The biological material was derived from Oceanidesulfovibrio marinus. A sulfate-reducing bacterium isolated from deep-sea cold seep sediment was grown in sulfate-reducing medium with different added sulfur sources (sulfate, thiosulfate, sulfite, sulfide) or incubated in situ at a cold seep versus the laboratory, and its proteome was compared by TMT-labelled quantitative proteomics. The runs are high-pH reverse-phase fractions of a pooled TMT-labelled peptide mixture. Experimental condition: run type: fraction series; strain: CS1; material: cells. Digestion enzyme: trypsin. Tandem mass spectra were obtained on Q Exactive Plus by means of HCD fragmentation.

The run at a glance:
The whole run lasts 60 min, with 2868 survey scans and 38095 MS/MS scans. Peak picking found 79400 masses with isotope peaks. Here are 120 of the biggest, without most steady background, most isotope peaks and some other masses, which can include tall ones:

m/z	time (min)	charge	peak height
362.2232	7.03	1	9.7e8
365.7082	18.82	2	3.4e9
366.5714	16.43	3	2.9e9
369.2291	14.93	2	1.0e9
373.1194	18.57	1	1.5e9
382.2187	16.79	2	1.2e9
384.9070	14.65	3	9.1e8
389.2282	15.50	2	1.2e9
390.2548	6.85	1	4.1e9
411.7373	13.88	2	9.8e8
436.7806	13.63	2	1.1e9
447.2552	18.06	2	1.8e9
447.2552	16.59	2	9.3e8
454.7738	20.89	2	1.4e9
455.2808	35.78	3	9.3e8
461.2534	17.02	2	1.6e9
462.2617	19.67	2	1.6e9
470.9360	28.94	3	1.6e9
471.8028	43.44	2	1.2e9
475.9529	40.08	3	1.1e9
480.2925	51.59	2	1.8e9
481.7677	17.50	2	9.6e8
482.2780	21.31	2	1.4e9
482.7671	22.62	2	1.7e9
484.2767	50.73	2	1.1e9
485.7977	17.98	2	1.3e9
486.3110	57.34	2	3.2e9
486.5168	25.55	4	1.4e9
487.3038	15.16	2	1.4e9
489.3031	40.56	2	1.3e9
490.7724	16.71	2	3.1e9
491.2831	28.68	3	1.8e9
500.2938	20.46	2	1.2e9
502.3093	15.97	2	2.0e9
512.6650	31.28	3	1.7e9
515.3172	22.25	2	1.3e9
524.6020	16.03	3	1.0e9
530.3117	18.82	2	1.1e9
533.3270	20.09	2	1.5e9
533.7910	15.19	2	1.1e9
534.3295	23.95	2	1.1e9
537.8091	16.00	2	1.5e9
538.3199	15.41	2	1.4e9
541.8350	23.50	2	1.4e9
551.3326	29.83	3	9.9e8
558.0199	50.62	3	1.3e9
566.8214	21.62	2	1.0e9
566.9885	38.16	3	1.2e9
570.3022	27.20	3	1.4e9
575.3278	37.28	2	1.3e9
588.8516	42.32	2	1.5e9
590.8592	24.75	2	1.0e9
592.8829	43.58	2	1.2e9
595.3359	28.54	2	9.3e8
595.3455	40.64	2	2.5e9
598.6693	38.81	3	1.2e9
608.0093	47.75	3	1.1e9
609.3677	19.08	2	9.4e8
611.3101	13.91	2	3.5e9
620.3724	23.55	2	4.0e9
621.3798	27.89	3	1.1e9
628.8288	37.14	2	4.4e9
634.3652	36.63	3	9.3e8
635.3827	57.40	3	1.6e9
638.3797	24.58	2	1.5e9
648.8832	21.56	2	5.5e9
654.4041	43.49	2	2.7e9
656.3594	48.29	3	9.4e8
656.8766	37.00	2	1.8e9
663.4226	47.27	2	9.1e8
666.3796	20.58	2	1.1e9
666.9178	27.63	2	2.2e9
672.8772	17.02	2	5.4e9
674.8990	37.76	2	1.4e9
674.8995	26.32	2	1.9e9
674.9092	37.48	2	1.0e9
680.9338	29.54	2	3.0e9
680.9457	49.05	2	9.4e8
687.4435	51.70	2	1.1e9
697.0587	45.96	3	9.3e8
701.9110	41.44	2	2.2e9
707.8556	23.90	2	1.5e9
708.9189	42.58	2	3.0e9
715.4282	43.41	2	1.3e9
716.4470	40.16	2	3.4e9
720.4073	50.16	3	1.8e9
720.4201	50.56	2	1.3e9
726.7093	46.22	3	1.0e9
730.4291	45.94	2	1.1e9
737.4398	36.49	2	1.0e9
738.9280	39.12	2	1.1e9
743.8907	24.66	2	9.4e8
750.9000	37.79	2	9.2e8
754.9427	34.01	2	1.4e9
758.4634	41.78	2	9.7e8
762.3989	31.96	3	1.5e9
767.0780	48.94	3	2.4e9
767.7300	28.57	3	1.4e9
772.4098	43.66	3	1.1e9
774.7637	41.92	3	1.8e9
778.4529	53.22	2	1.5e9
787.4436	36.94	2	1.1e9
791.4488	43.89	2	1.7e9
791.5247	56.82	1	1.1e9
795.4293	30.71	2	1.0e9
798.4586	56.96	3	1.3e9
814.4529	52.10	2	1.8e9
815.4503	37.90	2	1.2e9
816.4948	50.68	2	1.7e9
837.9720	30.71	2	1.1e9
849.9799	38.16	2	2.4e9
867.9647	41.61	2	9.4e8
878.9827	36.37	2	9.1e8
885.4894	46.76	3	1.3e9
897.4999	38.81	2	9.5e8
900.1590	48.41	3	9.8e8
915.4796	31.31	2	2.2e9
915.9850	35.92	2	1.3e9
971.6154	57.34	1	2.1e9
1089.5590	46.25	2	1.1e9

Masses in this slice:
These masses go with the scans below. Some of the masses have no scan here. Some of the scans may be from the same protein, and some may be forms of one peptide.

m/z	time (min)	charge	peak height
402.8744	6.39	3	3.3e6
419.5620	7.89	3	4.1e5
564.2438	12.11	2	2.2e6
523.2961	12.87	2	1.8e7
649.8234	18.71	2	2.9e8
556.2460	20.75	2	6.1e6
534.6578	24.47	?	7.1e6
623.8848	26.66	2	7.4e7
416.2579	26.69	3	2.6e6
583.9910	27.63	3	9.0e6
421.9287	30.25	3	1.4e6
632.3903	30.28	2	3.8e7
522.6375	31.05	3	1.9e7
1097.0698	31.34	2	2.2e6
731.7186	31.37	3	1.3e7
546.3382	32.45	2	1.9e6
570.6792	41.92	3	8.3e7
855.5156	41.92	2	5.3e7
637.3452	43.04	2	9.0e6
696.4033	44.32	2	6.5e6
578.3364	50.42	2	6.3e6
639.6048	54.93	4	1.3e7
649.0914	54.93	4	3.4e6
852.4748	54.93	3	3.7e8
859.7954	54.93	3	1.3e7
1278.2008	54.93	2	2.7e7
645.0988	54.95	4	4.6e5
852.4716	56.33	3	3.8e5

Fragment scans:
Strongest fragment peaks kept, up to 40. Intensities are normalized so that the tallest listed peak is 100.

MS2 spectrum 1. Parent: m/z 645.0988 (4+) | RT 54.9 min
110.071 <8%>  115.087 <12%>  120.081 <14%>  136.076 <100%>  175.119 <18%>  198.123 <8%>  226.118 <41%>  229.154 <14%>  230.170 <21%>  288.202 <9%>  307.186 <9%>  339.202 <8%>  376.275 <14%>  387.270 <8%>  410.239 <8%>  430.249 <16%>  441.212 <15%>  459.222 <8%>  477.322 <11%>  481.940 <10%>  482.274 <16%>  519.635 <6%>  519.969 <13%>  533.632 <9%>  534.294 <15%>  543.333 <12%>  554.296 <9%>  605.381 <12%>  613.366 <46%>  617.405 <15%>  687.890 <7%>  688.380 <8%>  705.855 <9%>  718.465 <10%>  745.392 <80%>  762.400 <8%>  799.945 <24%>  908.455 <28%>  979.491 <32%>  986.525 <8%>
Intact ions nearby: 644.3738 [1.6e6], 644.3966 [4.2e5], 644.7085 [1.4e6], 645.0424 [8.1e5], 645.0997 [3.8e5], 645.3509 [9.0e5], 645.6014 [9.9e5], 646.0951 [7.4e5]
What each peak is: 175.119 -> y1 +R, 288.202 -> y2 +I, 387.270 -> y3 +V, 613.366 -> y5 +PE, 307.186 -> y5++, 799.945 -> y14++, 430.249 -> b2 +(tmt)-AE, 543.333 -> b3 +L, 745.392 -> b5 +SD, 908.455 -> b6 +Y, 979.491 -> b7 +A, 198.123 -> internal PQ-CO, 226.118 -> internal PQ, 339.202 -> internal PQL, 410.239 -> internal APQL, 136.076 -> imm Y, 230.170 -> tag ion
Ranking:
1. (tmt)-AELSDYAPQLAIVQVDPEVIR with a sodium ion in place of a proton (+21.982 Da); the site is not settled (low)
Protein: Polyribonucleotide nucleotidyltransferase (pnp, A0ABX6NLN8), if the peptide is right

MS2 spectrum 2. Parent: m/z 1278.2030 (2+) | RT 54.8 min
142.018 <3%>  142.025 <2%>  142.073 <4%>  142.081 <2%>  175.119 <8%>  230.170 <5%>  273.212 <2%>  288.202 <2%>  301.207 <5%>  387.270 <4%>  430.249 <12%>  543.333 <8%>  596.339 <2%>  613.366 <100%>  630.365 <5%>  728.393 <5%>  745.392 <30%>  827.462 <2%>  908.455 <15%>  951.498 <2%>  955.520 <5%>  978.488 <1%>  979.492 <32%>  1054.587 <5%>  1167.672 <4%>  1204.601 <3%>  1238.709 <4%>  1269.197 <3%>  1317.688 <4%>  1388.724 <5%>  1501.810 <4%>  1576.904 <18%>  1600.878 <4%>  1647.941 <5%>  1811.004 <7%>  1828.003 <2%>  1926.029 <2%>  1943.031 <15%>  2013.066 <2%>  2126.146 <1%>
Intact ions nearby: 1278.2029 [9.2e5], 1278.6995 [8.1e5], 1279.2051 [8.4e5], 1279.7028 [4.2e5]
What each peak is: 175.119 -> y1 +R, 288.202 -> y2 +I, 387.270 -> y3 +V, 613.366 -> y5 +PE, 728.393 -> y6 +D, 827.462 -> y7 +V, 955.520 -> y8 +Q, 1054.587 -> y9 +V, 1167.672 -> y10 +I, 1238.709 -> y11 +A, 1576.904 -> y14 +PQL, 1647.941 -> y15 +A, 1811.004 -> y16 +Y, 1926.029 -> y17 +D, 2013.066 -> y18 +S, 2126.146 -> y19 +L, 301.207 -> b1 +(tmt)-A, 430.249 -> b2 +E, 543.333 -> b3 +L, 630.365 -> b4 +S, 745.392 -> b5 +D, 908.455 -> b6 +Y, 979.492 -> b7 +A, 1204.601 -> b9 +PQ, 1317.688 -> b10 +L, 1388.724 -> b11 +A, 1501.810 -> b12 +I, 1600.878 -> b13 +V, 1828.003 -> b15 +QV, 1943.031 -> b16 +D, 596.339 -> y5-NH3, 273.212 -> a1, 951.498 -> a7, 1269.197 -> precursor-H2O++, 230.170 -> tag ion
Ranking:
1. (tmt)-AELSDYAPQLAIVQVDPEVIR (very high)
Protein: Polyribonucleotide nucleotidyltransferase (pnp, A0ABX6NLN8)

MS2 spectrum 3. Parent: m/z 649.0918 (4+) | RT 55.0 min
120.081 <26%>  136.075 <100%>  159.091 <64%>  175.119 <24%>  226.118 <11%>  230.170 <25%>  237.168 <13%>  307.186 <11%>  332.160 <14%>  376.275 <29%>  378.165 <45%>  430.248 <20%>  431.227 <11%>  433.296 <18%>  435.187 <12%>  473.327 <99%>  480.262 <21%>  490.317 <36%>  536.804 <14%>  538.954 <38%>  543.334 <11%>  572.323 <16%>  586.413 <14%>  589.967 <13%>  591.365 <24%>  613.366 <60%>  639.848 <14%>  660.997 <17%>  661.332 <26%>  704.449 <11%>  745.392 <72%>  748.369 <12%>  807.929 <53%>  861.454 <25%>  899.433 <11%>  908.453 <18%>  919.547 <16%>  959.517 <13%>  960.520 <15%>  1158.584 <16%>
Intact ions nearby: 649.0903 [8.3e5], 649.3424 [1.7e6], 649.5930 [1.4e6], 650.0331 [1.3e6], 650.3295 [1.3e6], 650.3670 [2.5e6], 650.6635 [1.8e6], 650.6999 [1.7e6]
What each peak is: 175.119 -> y1 +R, 613.366 -> y5, 307.186 -> y5++, 807.929 -> y14++, 430.248 -> b2 +(tmt)-AE, 543.334 -> b3 +L, 745.392 -> b5 +SD, 908.453 -> b6 +Y, 332.160 -> internal YAP, 136.075 -> imm Y, 230.170 -> tag ion
Ranking:
1. (tmt)-AELSDYAPQLAIVQVDPEVIR with a calcium ion in place of two protons (+37.947 Da) (unlocalised) (low)
Protein: Polyribonucleotide nucleotidyltransferase (pnp, A0ABX6NLN8), if the peptide is right

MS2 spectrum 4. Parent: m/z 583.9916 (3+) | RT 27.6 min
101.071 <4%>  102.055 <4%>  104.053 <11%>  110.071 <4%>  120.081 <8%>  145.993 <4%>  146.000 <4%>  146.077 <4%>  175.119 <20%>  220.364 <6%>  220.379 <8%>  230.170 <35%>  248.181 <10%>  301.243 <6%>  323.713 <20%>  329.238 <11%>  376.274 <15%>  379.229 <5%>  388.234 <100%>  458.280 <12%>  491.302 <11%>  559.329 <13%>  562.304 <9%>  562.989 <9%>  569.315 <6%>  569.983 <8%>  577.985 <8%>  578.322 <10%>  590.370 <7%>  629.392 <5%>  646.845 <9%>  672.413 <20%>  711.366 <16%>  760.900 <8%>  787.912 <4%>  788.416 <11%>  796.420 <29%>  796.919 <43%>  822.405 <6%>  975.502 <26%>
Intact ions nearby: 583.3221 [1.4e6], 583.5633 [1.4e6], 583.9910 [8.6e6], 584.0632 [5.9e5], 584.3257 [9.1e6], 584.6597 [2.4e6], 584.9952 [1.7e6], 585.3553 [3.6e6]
What each peak is: 175.119 -> y1 +R, 323.713 -> y3++ +NK(tmt), 388.234 -> y4++ +E, 646.845 -> y9++, 711.366 -> y10++ +E, 329.238 -> b1 +(tmt)-V, 458.280 -> b2 +E, 559.329 -> b3 +T, 672.413 -> b4 +L, 975.502 -> b7 +MGD, 629.392 -> y3-NH3, 379.229 -> y4-H2O++, 301.243 -> a1, 577.985 -> precursor-H2O+++, 102.055 -> imm E, 104.053 -> imm M, 230.170 -> tag ion, 578.322 -> precursor-H2O+++ iso1
Ranking:
1. (tmt)-VETLMGDENK(tmt)R (very high)
Protein: Polyribonucleotide nucleotidyltransferase (pnp, A0ABX6NLN8)

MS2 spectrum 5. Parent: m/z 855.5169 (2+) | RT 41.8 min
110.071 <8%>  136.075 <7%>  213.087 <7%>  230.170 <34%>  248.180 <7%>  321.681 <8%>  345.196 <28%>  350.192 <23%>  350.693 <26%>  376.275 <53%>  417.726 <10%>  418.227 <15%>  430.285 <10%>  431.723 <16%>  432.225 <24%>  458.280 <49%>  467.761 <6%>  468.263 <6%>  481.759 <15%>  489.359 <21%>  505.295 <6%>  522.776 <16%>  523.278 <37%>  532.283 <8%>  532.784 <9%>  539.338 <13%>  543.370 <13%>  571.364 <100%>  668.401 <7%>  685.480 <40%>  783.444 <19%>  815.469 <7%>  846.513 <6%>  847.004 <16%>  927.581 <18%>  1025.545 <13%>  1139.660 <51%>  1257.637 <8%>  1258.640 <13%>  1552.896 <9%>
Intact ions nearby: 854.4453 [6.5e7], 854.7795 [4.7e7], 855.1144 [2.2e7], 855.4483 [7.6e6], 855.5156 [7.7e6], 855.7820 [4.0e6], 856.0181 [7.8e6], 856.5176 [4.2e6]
What each peak is: 376.275 -> y1 +K(tmt), 489.359 -> y2 +L, 685.480 -> y4 +PV, 927.581 -> y6 +NQ, 1139.660 -> y8 +PD, 345.196 -> b1 +(tmt)-D, 458.280 -> b2 +L, 571.364 -> b3 +L, 783.444 -> b5 +PD, 1025.545 -> b7 +NQ, 430.285 -> a2, 543.370 -> a3, 846.513 -> precursor-H2O++, 847.004 -> precursor-NH3++, 213.087 -> internal PD, 230.170 -> tag ion
Ranking:
1. (tmt)-DLLPDNQPVLK(tmt) (very high)
Protein: Uncharacterized protein (E8L03_19275, A0ABX6NJU7)

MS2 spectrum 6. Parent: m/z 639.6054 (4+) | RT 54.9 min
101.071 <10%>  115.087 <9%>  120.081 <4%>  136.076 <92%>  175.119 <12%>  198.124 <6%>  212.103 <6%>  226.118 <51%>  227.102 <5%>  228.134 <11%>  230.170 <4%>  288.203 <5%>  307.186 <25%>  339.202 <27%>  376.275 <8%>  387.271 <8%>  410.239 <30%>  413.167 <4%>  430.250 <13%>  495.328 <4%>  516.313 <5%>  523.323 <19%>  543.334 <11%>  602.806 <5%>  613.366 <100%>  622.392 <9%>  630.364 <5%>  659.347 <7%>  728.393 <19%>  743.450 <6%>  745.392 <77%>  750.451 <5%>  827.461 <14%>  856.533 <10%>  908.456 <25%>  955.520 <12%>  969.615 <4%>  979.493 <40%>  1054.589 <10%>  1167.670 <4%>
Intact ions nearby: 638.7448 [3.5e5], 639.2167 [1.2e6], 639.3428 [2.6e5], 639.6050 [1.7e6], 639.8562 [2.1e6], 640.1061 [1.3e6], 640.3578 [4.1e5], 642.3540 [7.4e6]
Same neutral mass as scan 2, at another charge and at about the same time. The peaks in common include that scan's y2, y3, y5, y6, y7, y8, y9 and y10.
What each peak is: 175.119 -> y1 +R, 288.203 -> y2 +I, 387.271 -> y3 +V, 516.313 -> y4 +E, 613.366 -> y5 +P, 307.186 -> y5++, 728.393 -> y6 +D, 827.461 -> y7 +V, 955.520 -> y8 +Q, 1054.589 -> y9 +V, 1167.670 -> y10 +I, 430.250 -> b2 +(tmt)-AE, 543.334 -> b3 +L, 630.364 -> b4 +S, 745.392 -> b5 +D, 908.456 -> b6 +Y, 979.493 -> b7 +A, 198.124 -> internal PQ-CO, 226.118 -> internal PQ, 227.102 -> internal PE, 228.134 -> internal VQ, 339.202 -> internal PQL, 410.239 -> internal APQL, 523.323 -> internal PQLAI, 622.392 -> internal PQLAIV, 101.071 -> imm Q, 136.076 -> imm Y, 230.170 -> tag ion
Ranking:
1. (tmt)-AELSDYAPQLAIVQVDPEVIR (very high)
Protein: Polyribonucleotide nucleotidyltransferase (pnp, A0ABX6NLN8)

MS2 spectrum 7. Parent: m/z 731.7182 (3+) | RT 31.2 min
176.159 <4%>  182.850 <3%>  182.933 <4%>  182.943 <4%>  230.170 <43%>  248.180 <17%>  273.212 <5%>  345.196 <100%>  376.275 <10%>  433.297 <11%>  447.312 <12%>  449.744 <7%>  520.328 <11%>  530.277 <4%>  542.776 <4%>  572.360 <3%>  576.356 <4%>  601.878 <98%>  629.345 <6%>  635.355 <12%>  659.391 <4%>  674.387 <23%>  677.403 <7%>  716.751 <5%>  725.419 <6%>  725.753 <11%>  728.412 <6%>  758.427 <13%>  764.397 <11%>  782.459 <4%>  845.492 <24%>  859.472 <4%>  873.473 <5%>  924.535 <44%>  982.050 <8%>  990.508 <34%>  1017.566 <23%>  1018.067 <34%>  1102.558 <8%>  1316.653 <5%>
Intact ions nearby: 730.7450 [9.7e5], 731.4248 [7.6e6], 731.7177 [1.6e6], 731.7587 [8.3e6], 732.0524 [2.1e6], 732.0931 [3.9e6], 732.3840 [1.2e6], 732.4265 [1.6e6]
What each peak is: 376.275 -> y1 +K(tmt), 433.297 -> y2 +G, 520.328 -> y3 +S, 635.355 -> y4 +D, 764.397 -> y5 +E, 572.360 -> b3 +(tmt)-QIT, 758.427 -> b5 +AD, 859.472 -> b6 +T, 1102.558 -> b9 +GAD, 1316.653 -> b11 +VD, 230.170 -> tag ion
Ranking:
1. (tmt)-QITADTGADVDIEDSGK(tmt) (high)
Protein: Polyribonucleotide nucleotidyltransferase (pnp, A0ABX6NLN8)

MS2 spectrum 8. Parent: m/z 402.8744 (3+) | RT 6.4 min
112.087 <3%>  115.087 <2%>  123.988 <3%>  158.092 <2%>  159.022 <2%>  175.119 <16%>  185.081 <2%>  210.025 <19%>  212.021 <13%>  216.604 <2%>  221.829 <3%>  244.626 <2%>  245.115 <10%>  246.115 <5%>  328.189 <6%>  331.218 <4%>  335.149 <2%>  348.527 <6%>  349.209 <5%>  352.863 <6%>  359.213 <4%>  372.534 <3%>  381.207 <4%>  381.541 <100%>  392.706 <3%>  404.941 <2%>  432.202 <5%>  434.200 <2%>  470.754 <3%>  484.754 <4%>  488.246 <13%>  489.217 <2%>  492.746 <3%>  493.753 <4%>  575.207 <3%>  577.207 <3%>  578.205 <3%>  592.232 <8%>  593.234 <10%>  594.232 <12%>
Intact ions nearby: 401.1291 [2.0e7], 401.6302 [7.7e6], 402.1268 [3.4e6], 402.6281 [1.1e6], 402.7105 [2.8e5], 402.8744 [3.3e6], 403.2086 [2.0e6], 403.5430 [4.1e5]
What each peak is: 175.119 -> y1 +R, 488.246 -> y4 +PSE, 244.626 -> y4++, 359.213 -> b1 +(tmt)-E, 158.092 -> y1-NH3, 331.218 -> a1, 381.541 -> precursor-CH4SO+++, 112.087 -> imm R-NH3
Ranking:
1. (tmt)-EM(ox)GRPSER (high)
Protein: Polyribonucleotide nucleotidyltransferase (pnp, A0ABX6NLN8)

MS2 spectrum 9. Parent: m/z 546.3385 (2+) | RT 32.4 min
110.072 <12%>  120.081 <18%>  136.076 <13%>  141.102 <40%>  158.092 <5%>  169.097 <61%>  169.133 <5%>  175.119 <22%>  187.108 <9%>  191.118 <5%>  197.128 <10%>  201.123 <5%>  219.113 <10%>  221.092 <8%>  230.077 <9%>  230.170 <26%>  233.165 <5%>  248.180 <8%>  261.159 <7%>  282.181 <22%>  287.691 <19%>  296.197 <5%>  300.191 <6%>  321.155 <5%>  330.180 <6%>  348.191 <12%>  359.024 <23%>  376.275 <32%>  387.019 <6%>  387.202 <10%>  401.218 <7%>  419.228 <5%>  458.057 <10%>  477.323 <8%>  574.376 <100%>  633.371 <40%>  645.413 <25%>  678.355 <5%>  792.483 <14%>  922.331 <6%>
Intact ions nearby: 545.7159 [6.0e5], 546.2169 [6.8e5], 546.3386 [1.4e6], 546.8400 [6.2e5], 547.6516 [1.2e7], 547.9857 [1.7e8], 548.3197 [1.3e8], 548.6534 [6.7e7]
What each peak is: 376.275 -> y1 +K(tmt), 477.323 -> y2 +T, 574.376 -> y3 +P, 645.413 -> y4 +A, 792.483 -> y5 +F, 187.108 -> b2 +VS, 300.191 -> b3 +I, 169.097 -> b2-H2O, 282.181 -> b3-H2O, 191.118 -> internal FA-CO, 201.123 -> internal SI, 219.113 -> internal FA, 233.165 -> internal IF-CO, 261.159 -> internal IF, 330.180 -> internal SIF-H2O, 348.191 -> internal SIF, 419.228 -> internal SIFA, 120.081 -> imm F, 230.170 -> tag ion
Ranking:
1. VSIFAPTK(tmt) (very high)
Protein: Polyribonucleotide nucleotidyltransferase (pnp, A0ABX6NLN8)

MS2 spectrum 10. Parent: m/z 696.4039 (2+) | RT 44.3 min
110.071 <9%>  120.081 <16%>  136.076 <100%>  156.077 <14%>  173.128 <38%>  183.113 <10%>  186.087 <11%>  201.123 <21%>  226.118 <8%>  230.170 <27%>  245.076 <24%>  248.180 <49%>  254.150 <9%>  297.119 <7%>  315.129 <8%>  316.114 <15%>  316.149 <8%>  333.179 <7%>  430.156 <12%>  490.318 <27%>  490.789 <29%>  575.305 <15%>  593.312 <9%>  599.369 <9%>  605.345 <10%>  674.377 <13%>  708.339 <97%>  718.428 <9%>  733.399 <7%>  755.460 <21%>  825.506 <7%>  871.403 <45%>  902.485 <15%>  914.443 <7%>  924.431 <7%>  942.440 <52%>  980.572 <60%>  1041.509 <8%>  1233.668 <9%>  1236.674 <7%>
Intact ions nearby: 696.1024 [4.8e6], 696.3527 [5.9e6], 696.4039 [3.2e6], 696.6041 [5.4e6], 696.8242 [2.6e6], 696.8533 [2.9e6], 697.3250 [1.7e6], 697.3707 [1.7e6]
What each peak is: 490.318 -> y3 +GGK(tmt), 605.345 -> y4 +D, 718.428 -> y5 +L, 333.179 -> b1 +(tmt)-C, 575.305 -> b3 +LE, 674.377 -> b4 +V, 902.485 -> b6 +LD, 230.170 -> tag ion
Ranking:
1. (tmt)-CLEVLDGGK(tmt) (high)
Protein: Polyribonucleotide nucleotidyltransferase (pnp, A0ABX6NLN8)

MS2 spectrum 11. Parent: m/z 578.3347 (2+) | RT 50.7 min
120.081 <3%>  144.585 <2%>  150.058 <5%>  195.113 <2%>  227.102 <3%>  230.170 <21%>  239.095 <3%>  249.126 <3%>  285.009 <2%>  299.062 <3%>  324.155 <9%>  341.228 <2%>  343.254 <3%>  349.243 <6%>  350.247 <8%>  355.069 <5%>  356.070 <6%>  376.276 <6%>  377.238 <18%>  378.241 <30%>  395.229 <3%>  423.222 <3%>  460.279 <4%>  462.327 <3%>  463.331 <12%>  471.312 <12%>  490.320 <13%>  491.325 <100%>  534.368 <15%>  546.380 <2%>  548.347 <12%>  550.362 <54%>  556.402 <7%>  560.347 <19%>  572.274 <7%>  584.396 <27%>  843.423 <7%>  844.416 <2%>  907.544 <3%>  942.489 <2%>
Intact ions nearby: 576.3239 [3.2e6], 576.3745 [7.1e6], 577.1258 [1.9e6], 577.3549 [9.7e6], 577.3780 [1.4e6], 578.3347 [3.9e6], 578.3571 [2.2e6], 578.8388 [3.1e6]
What each peak is: 150.058 -> y1 +M, 249.126 -> y2 +V, 572.274 -> y5 +PPE, 343.254 -> b1 +(tmt)-I, 471.312 -> b3 +AG, 584.396 -> b4 +I, 907.544 -> b7 +PPE, 556.402 -> a4, 230.170 -> tag ion
Ranking:
1. (tmt)-IAGIPPEVM (moderate)
Protein: Polyribonucleotide nucleotidyltransferase (pnp, A0ABX6NLN8), if the peptide is right

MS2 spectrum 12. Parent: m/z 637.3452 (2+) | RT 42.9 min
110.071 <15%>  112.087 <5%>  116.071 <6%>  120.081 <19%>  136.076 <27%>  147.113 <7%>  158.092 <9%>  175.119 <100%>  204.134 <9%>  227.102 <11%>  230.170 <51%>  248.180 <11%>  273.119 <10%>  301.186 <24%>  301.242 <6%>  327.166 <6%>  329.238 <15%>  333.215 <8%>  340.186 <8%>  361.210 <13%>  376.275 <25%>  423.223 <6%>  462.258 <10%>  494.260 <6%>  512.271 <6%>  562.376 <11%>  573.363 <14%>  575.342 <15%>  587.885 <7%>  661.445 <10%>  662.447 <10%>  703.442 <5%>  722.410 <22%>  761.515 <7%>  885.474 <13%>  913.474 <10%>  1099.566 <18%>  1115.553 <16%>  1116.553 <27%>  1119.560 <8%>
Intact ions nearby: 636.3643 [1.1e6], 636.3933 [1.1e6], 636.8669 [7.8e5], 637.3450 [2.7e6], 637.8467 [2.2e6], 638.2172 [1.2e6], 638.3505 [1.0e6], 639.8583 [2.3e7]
What each peak is: 175.119 -> y1 +R, 913.474 -> y7, 361.210 -> b1 +(tmt)-M, 462.258 -> b2 +T, 575.342 -> b3 +I, 722.410 -> b4 +F, 885.474 -> b5 +Y, 1099.566 -> b7 +VD, 158.092 -> y1-NH3, 273.119 -> y2-NH3, 333.215 -> a1, 112.087 -> imm R-NH3, 120.081 -> imm F, 136.076 -> imm Y, 230.170 -> tag ion
Ranking:
1. (tmt)-MTIFYVDR (very high)
Protein: Uncharacterized protein (E8L03_19275, A0ABX6NJU7)

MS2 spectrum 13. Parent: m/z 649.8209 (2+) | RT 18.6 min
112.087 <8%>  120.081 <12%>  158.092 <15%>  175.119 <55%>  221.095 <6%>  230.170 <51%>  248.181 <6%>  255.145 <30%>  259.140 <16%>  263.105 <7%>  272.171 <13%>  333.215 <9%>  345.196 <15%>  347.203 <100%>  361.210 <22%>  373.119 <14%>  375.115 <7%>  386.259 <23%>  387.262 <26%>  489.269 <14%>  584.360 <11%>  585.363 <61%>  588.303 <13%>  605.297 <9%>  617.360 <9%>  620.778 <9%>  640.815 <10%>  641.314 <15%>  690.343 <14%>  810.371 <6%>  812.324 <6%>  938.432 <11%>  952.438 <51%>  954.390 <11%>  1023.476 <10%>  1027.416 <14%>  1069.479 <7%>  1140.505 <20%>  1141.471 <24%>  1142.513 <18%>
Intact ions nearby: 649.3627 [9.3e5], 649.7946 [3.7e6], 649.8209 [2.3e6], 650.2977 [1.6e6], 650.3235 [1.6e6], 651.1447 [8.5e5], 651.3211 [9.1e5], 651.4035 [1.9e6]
What each peak is: 175.119 -> y1 +R, 347.203 -> y3 +AT, 810.371 -> y7, 938.432 -> y8 +Q, 361.210 -> b1 +(tmt)-M, 489.269 -> b2 +Q, 690.343 -> b4 +SN, 952.438 -> b6 +FD, 1023.476 -> b7 +A, 158.092 -> y1-NH3, 259.140 -> y2-NH3, 333.215 -> a1, 640.815 -> precursor-H2O++, 641.314 -> precursor-NH3++, 263.105 -> internal FD, 112.087 -> imm R-NH3, 120.081 -> imm F, 230.170 -> tag ion
Ranking:
1. (tmt)-MQSNFDATR (very high)
Protein: Polyribonucleotide nucleotidyltransferase (pnp, A0ABX6NLN8)

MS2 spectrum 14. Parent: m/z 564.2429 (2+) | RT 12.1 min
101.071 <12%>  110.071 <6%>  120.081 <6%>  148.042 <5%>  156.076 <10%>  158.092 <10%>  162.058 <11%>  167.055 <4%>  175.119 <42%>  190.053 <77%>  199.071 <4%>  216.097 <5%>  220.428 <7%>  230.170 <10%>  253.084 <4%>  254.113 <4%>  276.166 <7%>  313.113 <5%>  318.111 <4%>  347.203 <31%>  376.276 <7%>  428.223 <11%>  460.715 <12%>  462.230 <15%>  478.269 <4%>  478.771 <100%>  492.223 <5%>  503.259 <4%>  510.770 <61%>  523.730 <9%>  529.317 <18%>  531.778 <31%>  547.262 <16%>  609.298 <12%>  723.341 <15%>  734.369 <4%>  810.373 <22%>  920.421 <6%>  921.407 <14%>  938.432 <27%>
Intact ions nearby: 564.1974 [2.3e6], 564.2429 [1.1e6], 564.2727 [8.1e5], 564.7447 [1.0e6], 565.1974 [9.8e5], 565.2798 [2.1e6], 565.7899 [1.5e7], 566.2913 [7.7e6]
Relative to scan 13, the neutral mass is about 171.16 Da lighter. The peaks in common include scan 13's y1, y3, y7 and y8. Moved by the same mass: that scan's b1 to 190.053, b2 to 318.111.
What each peak is: 175.119 -> y1 +R, 276.166 -> y2 +T, 347.203 -> y3 +A, 462.230 -> y4 +D, 609.298 -> y5 +F, 723.341 -> y6 +N, 810.373 -> y7 +S, 938.432 -> y8 +Q, 190.053 -> b1 +(ac)-M(ox), 318.111 -> b2 +Q, 158.092 -> y1-NH3, 920.421 -> y8-H2O, 921.407 -> y8-NH3, 460.715 -> y8-H2O++, 254.113 -> b2-CH4SO, 162.058 -> a1, 216.097 -> internal QS, 101.071 -> imm Q, 120.081 -> imm F
Ranking:
1. (ac)-M(ox)QSNFDATR (very high)
Protein: Polyribonucleotide nucleotidyltransferase (pnp, A0ABX6NLN8)

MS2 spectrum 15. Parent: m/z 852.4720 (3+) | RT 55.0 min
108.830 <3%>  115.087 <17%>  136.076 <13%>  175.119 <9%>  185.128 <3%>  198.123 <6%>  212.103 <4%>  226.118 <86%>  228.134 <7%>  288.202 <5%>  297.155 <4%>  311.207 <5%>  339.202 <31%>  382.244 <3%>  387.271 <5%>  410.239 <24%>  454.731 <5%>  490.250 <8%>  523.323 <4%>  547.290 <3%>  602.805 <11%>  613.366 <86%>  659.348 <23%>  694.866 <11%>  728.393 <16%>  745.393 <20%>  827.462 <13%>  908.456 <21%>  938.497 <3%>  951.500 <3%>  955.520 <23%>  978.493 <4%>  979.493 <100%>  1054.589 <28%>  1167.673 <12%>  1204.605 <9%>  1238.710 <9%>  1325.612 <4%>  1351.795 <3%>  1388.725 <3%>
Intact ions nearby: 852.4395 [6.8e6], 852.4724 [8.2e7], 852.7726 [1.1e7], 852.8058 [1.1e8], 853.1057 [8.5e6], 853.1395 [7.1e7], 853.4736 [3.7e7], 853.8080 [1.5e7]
Same neutral mass as scan 6, at another charge and at about the same time. Shared peaks include scan 6's y2, y3, y5, y6, y7, y8, y9 and y10.
What each peak is: 175.119 -> y1 +R, 288.202 -> y2 +I, 387.271 -> y3 +V, 613.366 -> y5 +PE, 728.393 -> y6 +D, 827.462 -> y7 +V, 955.520 -> y8 +Q, 1054.589 -> y9 +V, 1167.673 -> y10 +I, 1238.710 -> y11 +A, 1351.795 -> y12 +L, 745.393 -> b5, 908.456 -> b6 +Y, 979.493 -> b7 +A, 1204.605 -> b9 +PQ, 1388.725 -> b11 +LA, 938.497 -> y8-NH3, 951.500 -> a7, 185.128 -> internal LA, 198.123 -> internal PQ-CO, 226.118 -> internal PQ, 228.134 -> internal VQ, 297.155 -> internal APQ, 339.202 -> internal PQL, 410.239 -> internal APQL, 523.323 -> internal PQLAI, 136.076 -> imm Y
Ranking:
1. (tmt)-AELSDYAPQLAIVQVDPEVIR (very high)
Protein: Polyribonucleotide nucleotidyltransferase (pnp, A0ABX6NLN8)

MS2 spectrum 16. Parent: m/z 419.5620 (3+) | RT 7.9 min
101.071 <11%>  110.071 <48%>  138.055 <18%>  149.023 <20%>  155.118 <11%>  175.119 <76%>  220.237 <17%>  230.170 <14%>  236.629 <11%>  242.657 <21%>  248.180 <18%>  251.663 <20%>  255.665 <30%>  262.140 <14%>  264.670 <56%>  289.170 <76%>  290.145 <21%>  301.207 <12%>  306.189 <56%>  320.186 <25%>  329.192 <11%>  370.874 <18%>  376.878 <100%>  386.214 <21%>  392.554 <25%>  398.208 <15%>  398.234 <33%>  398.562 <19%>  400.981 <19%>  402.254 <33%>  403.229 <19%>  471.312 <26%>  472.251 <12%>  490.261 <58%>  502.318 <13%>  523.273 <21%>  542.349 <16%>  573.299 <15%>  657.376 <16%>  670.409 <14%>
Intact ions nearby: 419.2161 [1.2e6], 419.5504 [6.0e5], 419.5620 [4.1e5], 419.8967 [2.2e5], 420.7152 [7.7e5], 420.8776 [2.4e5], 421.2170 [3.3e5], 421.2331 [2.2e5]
What each peak is: 175.119 -> y1 +R, 471.312 -> b2 +(tmt)-LQ, 542.349 -> b3 +A, 670.409 -> b4 +Q, 386.214 -> y3-CH4SO, 523.273 -> y4-CH4SO, 101.071 -> imm Q, 110.071 -> imm H, 230.170 -> tag ion
Ranking:
1. (tmt)-LQAQHQM(ox)R (high)
Protein: Polyribonucleotide nucleotidyltransferase (pnp, A0ABX6NLN8)

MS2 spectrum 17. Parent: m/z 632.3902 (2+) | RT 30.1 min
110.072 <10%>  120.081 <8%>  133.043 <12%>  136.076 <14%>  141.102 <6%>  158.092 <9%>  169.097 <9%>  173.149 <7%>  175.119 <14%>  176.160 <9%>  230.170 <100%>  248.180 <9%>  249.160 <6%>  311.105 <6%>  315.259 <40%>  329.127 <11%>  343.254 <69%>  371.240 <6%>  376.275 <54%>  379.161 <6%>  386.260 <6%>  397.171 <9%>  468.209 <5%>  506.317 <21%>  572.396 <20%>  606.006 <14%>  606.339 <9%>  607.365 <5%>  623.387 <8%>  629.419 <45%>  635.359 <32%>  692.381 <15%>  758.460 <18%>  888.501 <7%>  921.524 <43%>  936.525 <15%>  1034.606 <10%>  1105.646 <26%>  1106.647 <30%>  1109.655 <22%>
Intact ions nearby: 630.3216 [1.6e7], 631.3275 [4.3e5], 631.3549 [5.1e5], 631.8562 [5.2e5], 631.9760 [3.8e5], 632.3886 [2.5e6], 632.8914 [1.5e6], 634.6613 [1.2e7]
What each peak is: 376.275 -> y1 +K(tmt), 572.396 -> y3 +PV, 629.419 -> y4 +G, 758.460 -> y5 +E, 921.524 -> y6 +Y, 343.254 -> b1 +(tmt)-I, 506.317 -> b2 +Y, 635.359 -> b3 +E, 692.381 -> b4 +G, 888.501 -> b6 +PV, 315.259 -> a1, 607.365 -> a3, 623.387 -> precursor-H2O++, 136.076 -> imm Y, 230.170 -> tag ion
Ranking:
1. (tmt)-IYEGPVK(tmt) (very high)
Protein: Polyribonucleotide nucleotidyltransferase (pnp, A0ABX6NLN8)

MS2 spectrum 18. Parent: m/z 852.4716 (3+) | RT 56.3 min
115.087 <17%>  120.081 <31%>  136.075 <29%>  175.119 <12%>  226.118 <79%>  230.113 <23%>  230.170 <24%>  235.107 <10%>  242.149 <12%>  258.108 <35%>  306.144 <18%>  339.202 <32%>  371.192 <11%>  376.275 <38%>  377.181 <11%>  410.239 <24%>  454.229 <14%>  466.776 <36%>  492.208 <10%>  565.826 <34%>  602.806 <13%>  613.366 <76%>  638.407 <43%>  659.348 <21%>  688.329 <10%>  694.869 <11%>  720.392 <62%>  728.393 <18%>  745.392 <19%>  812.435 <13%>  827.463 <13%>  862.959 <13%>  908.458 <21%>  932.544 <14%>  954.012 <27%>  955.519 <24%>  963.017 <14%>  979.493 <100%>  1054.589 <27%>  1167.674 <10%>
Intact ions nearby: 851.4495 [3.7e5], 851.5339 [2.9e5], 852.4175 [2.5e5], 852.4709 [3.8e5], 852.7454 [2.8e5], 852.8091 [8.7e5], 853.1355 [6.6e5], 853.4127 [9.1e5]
The same neutral mass as scan 6, at another charge. Recurring here: scan 6's b7, y1, y5, y6, y7, y8, y9 and y10.
What each peak is: 175.119 -> y1 +R, 613.366 -> y5, 728.393 -> y6 +D, 827.463 -> y7 +V, 955.519 -> y8 +Q, 1054.589 -> y9 +V, 1167.674 -> y10 +I, 745.392 -> b5, 908.458 -> b6 +Y, 979.493 -> b7 +A, 339.202 -> internal PQL, 410.239 -> internal APQL, 136.075 -> imm Y, 230.170 -> tag ion
Ranking:
1. (tmt)-AELSDYAPQLAIVQVDPEVIR (very high)
Protein: Polyribonucleotide nucleotidyltransferase (pnp, A0ABX6NLN8)

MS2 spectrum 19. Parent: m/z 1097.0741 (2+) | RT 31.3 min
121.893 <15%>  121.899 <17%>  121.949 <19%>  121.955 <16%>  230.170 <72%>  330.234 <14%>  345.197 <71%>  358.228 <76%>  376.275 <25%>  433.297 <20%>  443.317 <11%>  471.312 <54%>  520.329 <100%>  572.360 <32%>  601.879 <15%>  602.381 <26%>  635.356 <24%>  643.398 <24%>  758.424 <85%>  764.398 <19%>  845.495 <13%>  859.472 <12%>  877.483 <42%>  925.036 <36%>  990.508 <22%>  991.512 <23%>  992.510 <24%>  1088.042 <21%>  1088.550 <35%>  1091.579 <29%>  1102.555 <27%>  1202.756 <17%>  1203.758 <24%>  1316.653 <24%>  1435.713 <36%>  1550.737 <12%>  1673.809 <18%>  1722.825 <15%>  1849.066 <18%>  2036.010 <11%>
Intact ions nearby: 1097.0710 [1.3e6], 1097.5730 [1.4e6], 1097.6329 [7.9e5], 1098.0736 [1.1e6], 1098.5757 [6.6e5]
Same neutral mass as scan 7, at another charge and at about the same time. The peaks in common include scan 7's b6, b9, b11, y1, y2, y3, y4 and y5.
What each peak is: 376.275 -> y1 +K(tmt), 433.297 -> y2 +G, 520.329 -> y3 +S, 635.356 -> y4 +D, 764.398 -> y5 +E, 877.483 -> y6 +I, 992.510 -> y7 +D, 1091.579 -> y8 +V, 1435.713 -> y12, 1550.737 -> y13 +D, 1722.825 -> y15 +TA, 358.228 -> b1 +(tmt)-Q, 471.312 -> b2 +I, 572.360 -> b3 +T, 643.398 -> b4 +A, 758.424 -> b5 +D, 859.472 -> b6 +T, 1102.555 -> b9 +GAD, 1316.653 -> b11 +VD, 1673.809 -> b14 +IED, 330.234 -> a1, 443.317 -> a2, 1088.550 -> precursor-NH3++, 230.170 -> tag ion
Ranking:
1. (tmt)-QITADTGADVDIEDSGK(tmt) (very high)
Protein: Polyribonucleotide nucleotidyltransferase (pnp, A0ABX6NLN8)

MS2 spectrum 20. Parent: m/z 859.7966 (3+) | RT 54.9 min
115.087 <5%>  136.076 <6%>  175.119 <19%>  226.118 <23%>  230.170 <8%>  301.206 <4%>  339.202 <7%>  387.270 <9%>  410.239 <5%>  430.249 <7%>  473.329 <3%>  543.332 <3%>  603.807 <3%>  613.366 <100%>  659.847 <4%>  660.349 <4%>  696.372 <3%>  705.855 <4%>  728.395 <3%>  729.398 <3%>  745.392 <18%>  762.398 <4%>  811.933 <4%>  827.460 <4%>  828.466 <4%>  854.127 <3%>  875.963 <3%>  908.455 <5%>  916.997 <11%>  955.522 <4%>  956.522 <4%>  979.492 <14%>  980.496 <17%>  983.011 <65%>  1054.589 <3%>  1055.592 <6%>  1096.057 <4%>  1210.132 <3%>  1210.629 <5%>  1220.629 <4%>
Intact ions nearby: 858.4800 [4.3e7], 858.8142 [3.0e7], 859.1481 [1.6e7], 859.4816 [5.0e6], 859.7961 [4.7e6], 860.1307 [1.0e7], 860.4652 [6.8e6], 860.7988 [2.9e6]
What each peak is: no assignments
Ranking: no reliable match

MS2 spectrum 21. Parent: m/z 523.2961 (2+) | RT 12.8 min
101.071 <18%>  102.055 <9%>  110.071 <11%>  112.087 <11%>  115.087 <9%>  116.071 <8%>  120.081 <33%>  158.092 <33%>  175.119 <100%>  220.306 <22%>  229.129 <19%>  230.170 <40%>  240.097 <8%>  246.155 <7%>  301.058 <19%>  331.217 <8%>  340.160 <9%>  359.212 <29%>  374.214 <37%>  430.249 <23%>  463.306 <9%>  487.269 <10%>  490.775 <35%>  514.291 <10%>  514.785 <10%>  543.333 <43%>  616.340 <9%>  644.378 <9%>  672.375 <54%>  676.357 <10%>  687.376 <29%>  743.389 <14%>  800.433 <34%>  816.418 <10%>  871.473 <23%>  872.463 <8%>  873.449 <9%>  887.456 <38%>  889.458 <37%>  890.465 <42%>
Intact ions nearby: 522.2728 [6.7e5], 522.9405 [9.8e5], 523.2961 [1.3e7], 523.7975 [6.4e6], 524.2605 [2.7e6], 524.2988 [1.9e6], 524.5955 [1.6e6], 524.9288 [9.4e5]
What each peak is: 175.119 -> y1 +R, 246.155 -> y2 +A, 374.214 -> y3 +Q, 616.340 -> y5 +LE, 687.376 -> y6 +A, 359.212 -> b1 +(tmt)-E, 430.249 -> b2 +A, 543.333 -> b3 +L, 672.375 -> b4 +E, 800.433 -> b5 +Q, 871.473 -> b6 +A, 158.092 -> y1-NH3, 229.129 -> y2-NH3, 331.217 -> a1, 644.378 -> a4, 514.291 -> precursor-H2O++, 514.785 -> precursor-NH3++, 101.071 -> imm Q, 102.055 -> imm E, 112.087 -> imm R-NH3, 230.170 -> tag ion
Ranking:
1. (tmt)-EALEQAR (very high)
Protein: Polyribonucleotide nucleotidyltransferase (pnp, A0ABX6NLN8)

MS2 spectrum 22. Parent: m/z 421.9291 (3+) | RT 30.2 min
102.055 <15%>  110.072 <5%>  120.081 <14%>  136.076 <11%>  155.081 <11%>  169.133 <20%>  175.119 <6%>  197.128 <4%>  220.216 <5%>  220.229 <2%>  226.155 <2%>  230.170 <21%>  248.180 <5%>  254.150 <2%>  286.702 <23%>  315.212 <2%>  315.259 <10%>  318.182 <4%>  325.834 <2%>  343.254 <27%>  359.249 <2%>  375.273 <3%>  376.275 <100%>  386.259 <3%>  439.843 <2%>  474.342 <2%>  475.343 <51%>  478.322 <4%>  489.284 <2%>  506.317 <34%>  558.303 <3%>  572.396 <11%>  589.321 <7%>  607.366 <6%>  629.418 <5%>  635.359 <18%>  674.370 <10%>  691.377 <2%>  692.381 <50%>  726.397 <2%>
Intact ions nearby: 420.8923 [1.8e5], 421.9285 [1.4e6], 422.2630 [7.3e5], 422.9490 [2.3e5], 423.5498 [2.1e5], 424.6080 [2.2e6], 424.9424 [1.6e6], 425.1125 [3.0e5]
The same neutral mass as scan 17, in a different charge state and at about the same time. Recurring here: that scan's b1, b2, b3, b4, y1, y3 and y4.
What each peak is: 376.275 -> y1 +K(tmt), 475.343 -> y2 +V, 572.396 -> y3 +P, 286.702 -> y3++, 629.418 -> y4 +G, 315.212 -> y4++, 343.254 -> b1 +(tmt)-I, 506.317 -> b2 +Y, 635.359 -> b3 +E, 692.381 -> b4 +G, 359.249 -> y1-NH3, 674.370 -> b4-H2O, 315.259 -> a1, 478.322 -> a2, 607.366 -> a3, 155.081 -> internal GP, 169.133 -> internal PV-CO, 197.128 -> internal PV, 254.150 -> internal GPV, 102.055 -> imm E, 136.076 -> imm Y, 230.170 -> tag ion
Ranking:
1. (tmt)-IYEGPVK(tmt) (very high)
Protein: Polyribonucleotide nucleotidyltransferase (pnp, A0ABX6NLN8)

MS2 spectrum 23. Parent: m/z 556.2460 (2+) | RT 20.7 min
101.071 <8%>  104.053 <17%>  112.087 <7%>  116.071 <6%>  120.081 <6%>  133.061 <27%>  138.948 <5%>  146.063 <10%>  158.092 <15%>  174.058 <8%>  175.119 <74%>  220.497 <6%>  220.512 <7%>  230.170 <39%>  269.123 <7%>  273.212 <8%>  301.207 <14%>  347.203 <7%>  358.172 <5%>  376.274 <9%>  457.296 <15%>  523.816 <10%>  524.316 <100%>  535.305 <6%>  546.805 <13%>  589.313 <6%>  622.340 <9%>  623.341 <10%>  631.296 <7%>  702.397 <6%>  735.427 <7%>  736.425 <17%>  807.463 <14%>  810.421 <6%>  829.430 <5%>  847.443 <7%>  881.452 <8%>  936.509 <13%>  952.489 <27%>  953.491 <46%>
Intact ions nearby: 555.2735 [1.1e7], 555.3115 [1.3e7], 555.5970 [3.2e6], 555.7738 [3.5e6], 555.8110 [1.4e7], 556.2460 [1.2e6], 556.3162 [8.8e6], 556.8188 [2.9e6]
Compared with scan 14, this peptide measures about 15.99 Da lighter. The peaks in common include that scan's y1 and y3. Moved by the same mass: scan 14's b1 to 174.058.
What each peak is: 175.119 -> y1 +R, 347.203 -> y3 +AT, 174.058 -> b1 +(ac)-M, 158.092 -> y1-NH3, 146.063 -> a1, 101.071 -> imm Q, 104.053 -> imm M, 112.087 -> imm R-NH3, 120.081 -> imm F
Ranking:
1. (ac)-MQSNFDATR (high)
Protein: Polyribonucleotide nucleotidyltransferase (pnp, A0ABX6NLN8)

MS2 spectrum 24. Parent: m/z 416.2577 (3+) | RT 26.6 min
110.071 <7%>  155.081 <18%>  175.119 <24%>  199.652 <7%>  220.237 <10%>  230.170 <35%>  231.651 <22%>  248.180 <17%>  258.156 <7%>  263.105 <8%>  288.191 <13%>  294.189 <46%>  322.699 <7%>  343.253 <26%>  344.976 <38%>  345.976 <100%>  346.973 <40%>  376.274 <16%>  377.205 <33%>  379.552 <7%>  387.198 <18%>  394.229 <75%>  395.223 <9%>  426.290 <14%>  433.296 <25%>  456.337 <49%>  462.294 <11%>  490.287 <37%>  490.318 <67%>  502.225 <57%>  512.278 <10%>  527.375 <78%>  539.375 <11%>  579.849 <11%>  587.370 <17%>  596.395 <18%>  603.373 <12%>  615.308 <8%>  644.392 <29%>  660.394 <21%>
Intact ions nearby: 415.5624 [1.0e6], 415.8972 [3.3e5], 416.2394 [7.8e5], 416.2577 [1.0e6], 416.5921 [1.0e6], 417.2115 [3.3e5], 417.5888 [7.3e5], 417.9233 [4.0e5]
What each peak is: 376.274 -> y1 +K(tmt), 433.296 -> y2 +G, 490.318 -> y3 +G, 587.370 -> y4 +P, 294.189 -> y4++, 644.392 -> y5 +G, 322.699 -> y5++, 377.205 -> b1 +(tmt)-M(ox), 490.287 -> b2 +I, 603.373 -> b3 +I, 660.394 -> b4 +G, 426.290 -> b2-CH4SO, 539.375 -> b3-CH4SO, 596.395 -> b4-CH4SO, 462.294 -> a2, 230.170 -> tag ion
Ranking:
1. (tmt)-M(ox)IIGPGGK(tmt) (very high)
Protein: Polyribonucleotide nucleotidyltransferase (pnp, A0ABX6NLN8)

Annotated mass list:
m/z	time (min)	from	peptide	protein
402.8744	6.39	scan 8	(tmt)-EM(ox)GRPSER	pnp
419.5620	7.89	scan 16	(tmt)-LQAQHQM(ox)R	pnp
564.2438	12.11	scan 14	(ac)-M(ox)QSNFDATR	pnp
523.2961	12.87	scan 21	(tmt)-EALEQAR	pnp
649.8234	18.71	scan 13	(tmt)-MQSNFDATR	pnp
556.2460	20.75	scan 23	(ac)-MQSNFDATR	pnp
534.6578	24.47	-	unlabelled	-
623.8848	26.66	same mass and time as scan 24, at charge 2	(tmt)-M(ox)IIGPGGK(tmt)	pnp
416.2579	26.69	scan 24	(tmt)-M(ox)IIGPGGK(tmt)	pnp
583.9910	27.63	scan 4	(tmt)-VETLMGDENK(tmt)R	pnp
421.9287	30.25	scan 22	(tmt)-IYEGPVK(tmt)	pnp
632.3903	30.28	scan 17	(tmt)-IYEGPVK(tmt)	pnp
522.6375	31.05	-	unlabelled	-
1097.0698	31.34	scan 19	(tmt)-QITADTGADVDIEDSGK(tmt)	pnp
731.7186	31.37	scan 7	(tmt)-QITADTGADVDIEDSGK(tmt)	pnp
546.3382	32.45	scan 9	VSIFAPTK(tmt)	pnp
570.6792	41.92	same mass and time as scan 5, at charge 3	(tmt)-DLLPDNQPVLK(tmt)	Uncharacterized protein (A0ABX6NJU7)
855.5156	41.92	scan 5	(tmt)-DLLPDNQPVLK(tmt)	Uncharacterized protein (A0ABX6NJU7)
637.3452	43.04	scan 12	(tmt)-MTIFYVDR	Uncharacterized protein (A0ABX6NJU7)
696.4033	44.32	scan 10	(tmt)-CLEVLDGGK(tmt)	pnp
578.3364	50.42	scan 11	(tmt)-IAGIPPEVM (uncertain)	pnp, if the peptide is right
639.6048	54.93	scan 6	(tmt)-AELSDYAPQLAIVQVDPEVIR	pnp
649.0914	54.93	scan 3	(tmt)-AELSDYAPQLAIVQVDPEVIR, carrying a calcium ion in place of two protons (+37.947 Da) at an undetermined site (only a guess)	pnp, if the peptide is right
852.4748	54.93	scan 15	(tmt)-AELSDYAPQLAIVQVDPEVIR	pnp
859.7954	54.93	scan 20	unlabelled	-
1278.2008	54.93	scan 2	(tmt)-AELSDYAPQLAIVQVDPEVIR	pnp
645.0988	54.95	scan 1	(tmt)-AELSDYAPQLAIVQVDPEVIR and a sodium ion in place of a proton (+21.982 Da), position not fixed by the fragments (only a guess)	pnp, if the peptide is right
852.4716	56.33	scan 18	(tmt)-AELSDYAPQLAIVQVDPEVIR	pnp

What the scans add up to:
- Scans 2, 4, 6, 7, 8, 9, 10, 13, 14, 15, 16, 17, 18, 19, 21, 22, 23 and 24: 11 peptides of Polyribonucleotide nucleotidyltransferase (pnp, A0ABX6NLN8). These scans cover residues 1-9, 83-90, 219-226, 372-382, 552-580, 584-615, 630-636 and 682-690 of its 757 residues. Scans 1, 3 and 11 may belong here too.
- Scans 5 and 12: 2 peptides of Uncharacterized protein (E8L03_19275, A0ABX6NJU7). These scans cover residues 72-82 and 96-103 of its 188 residues.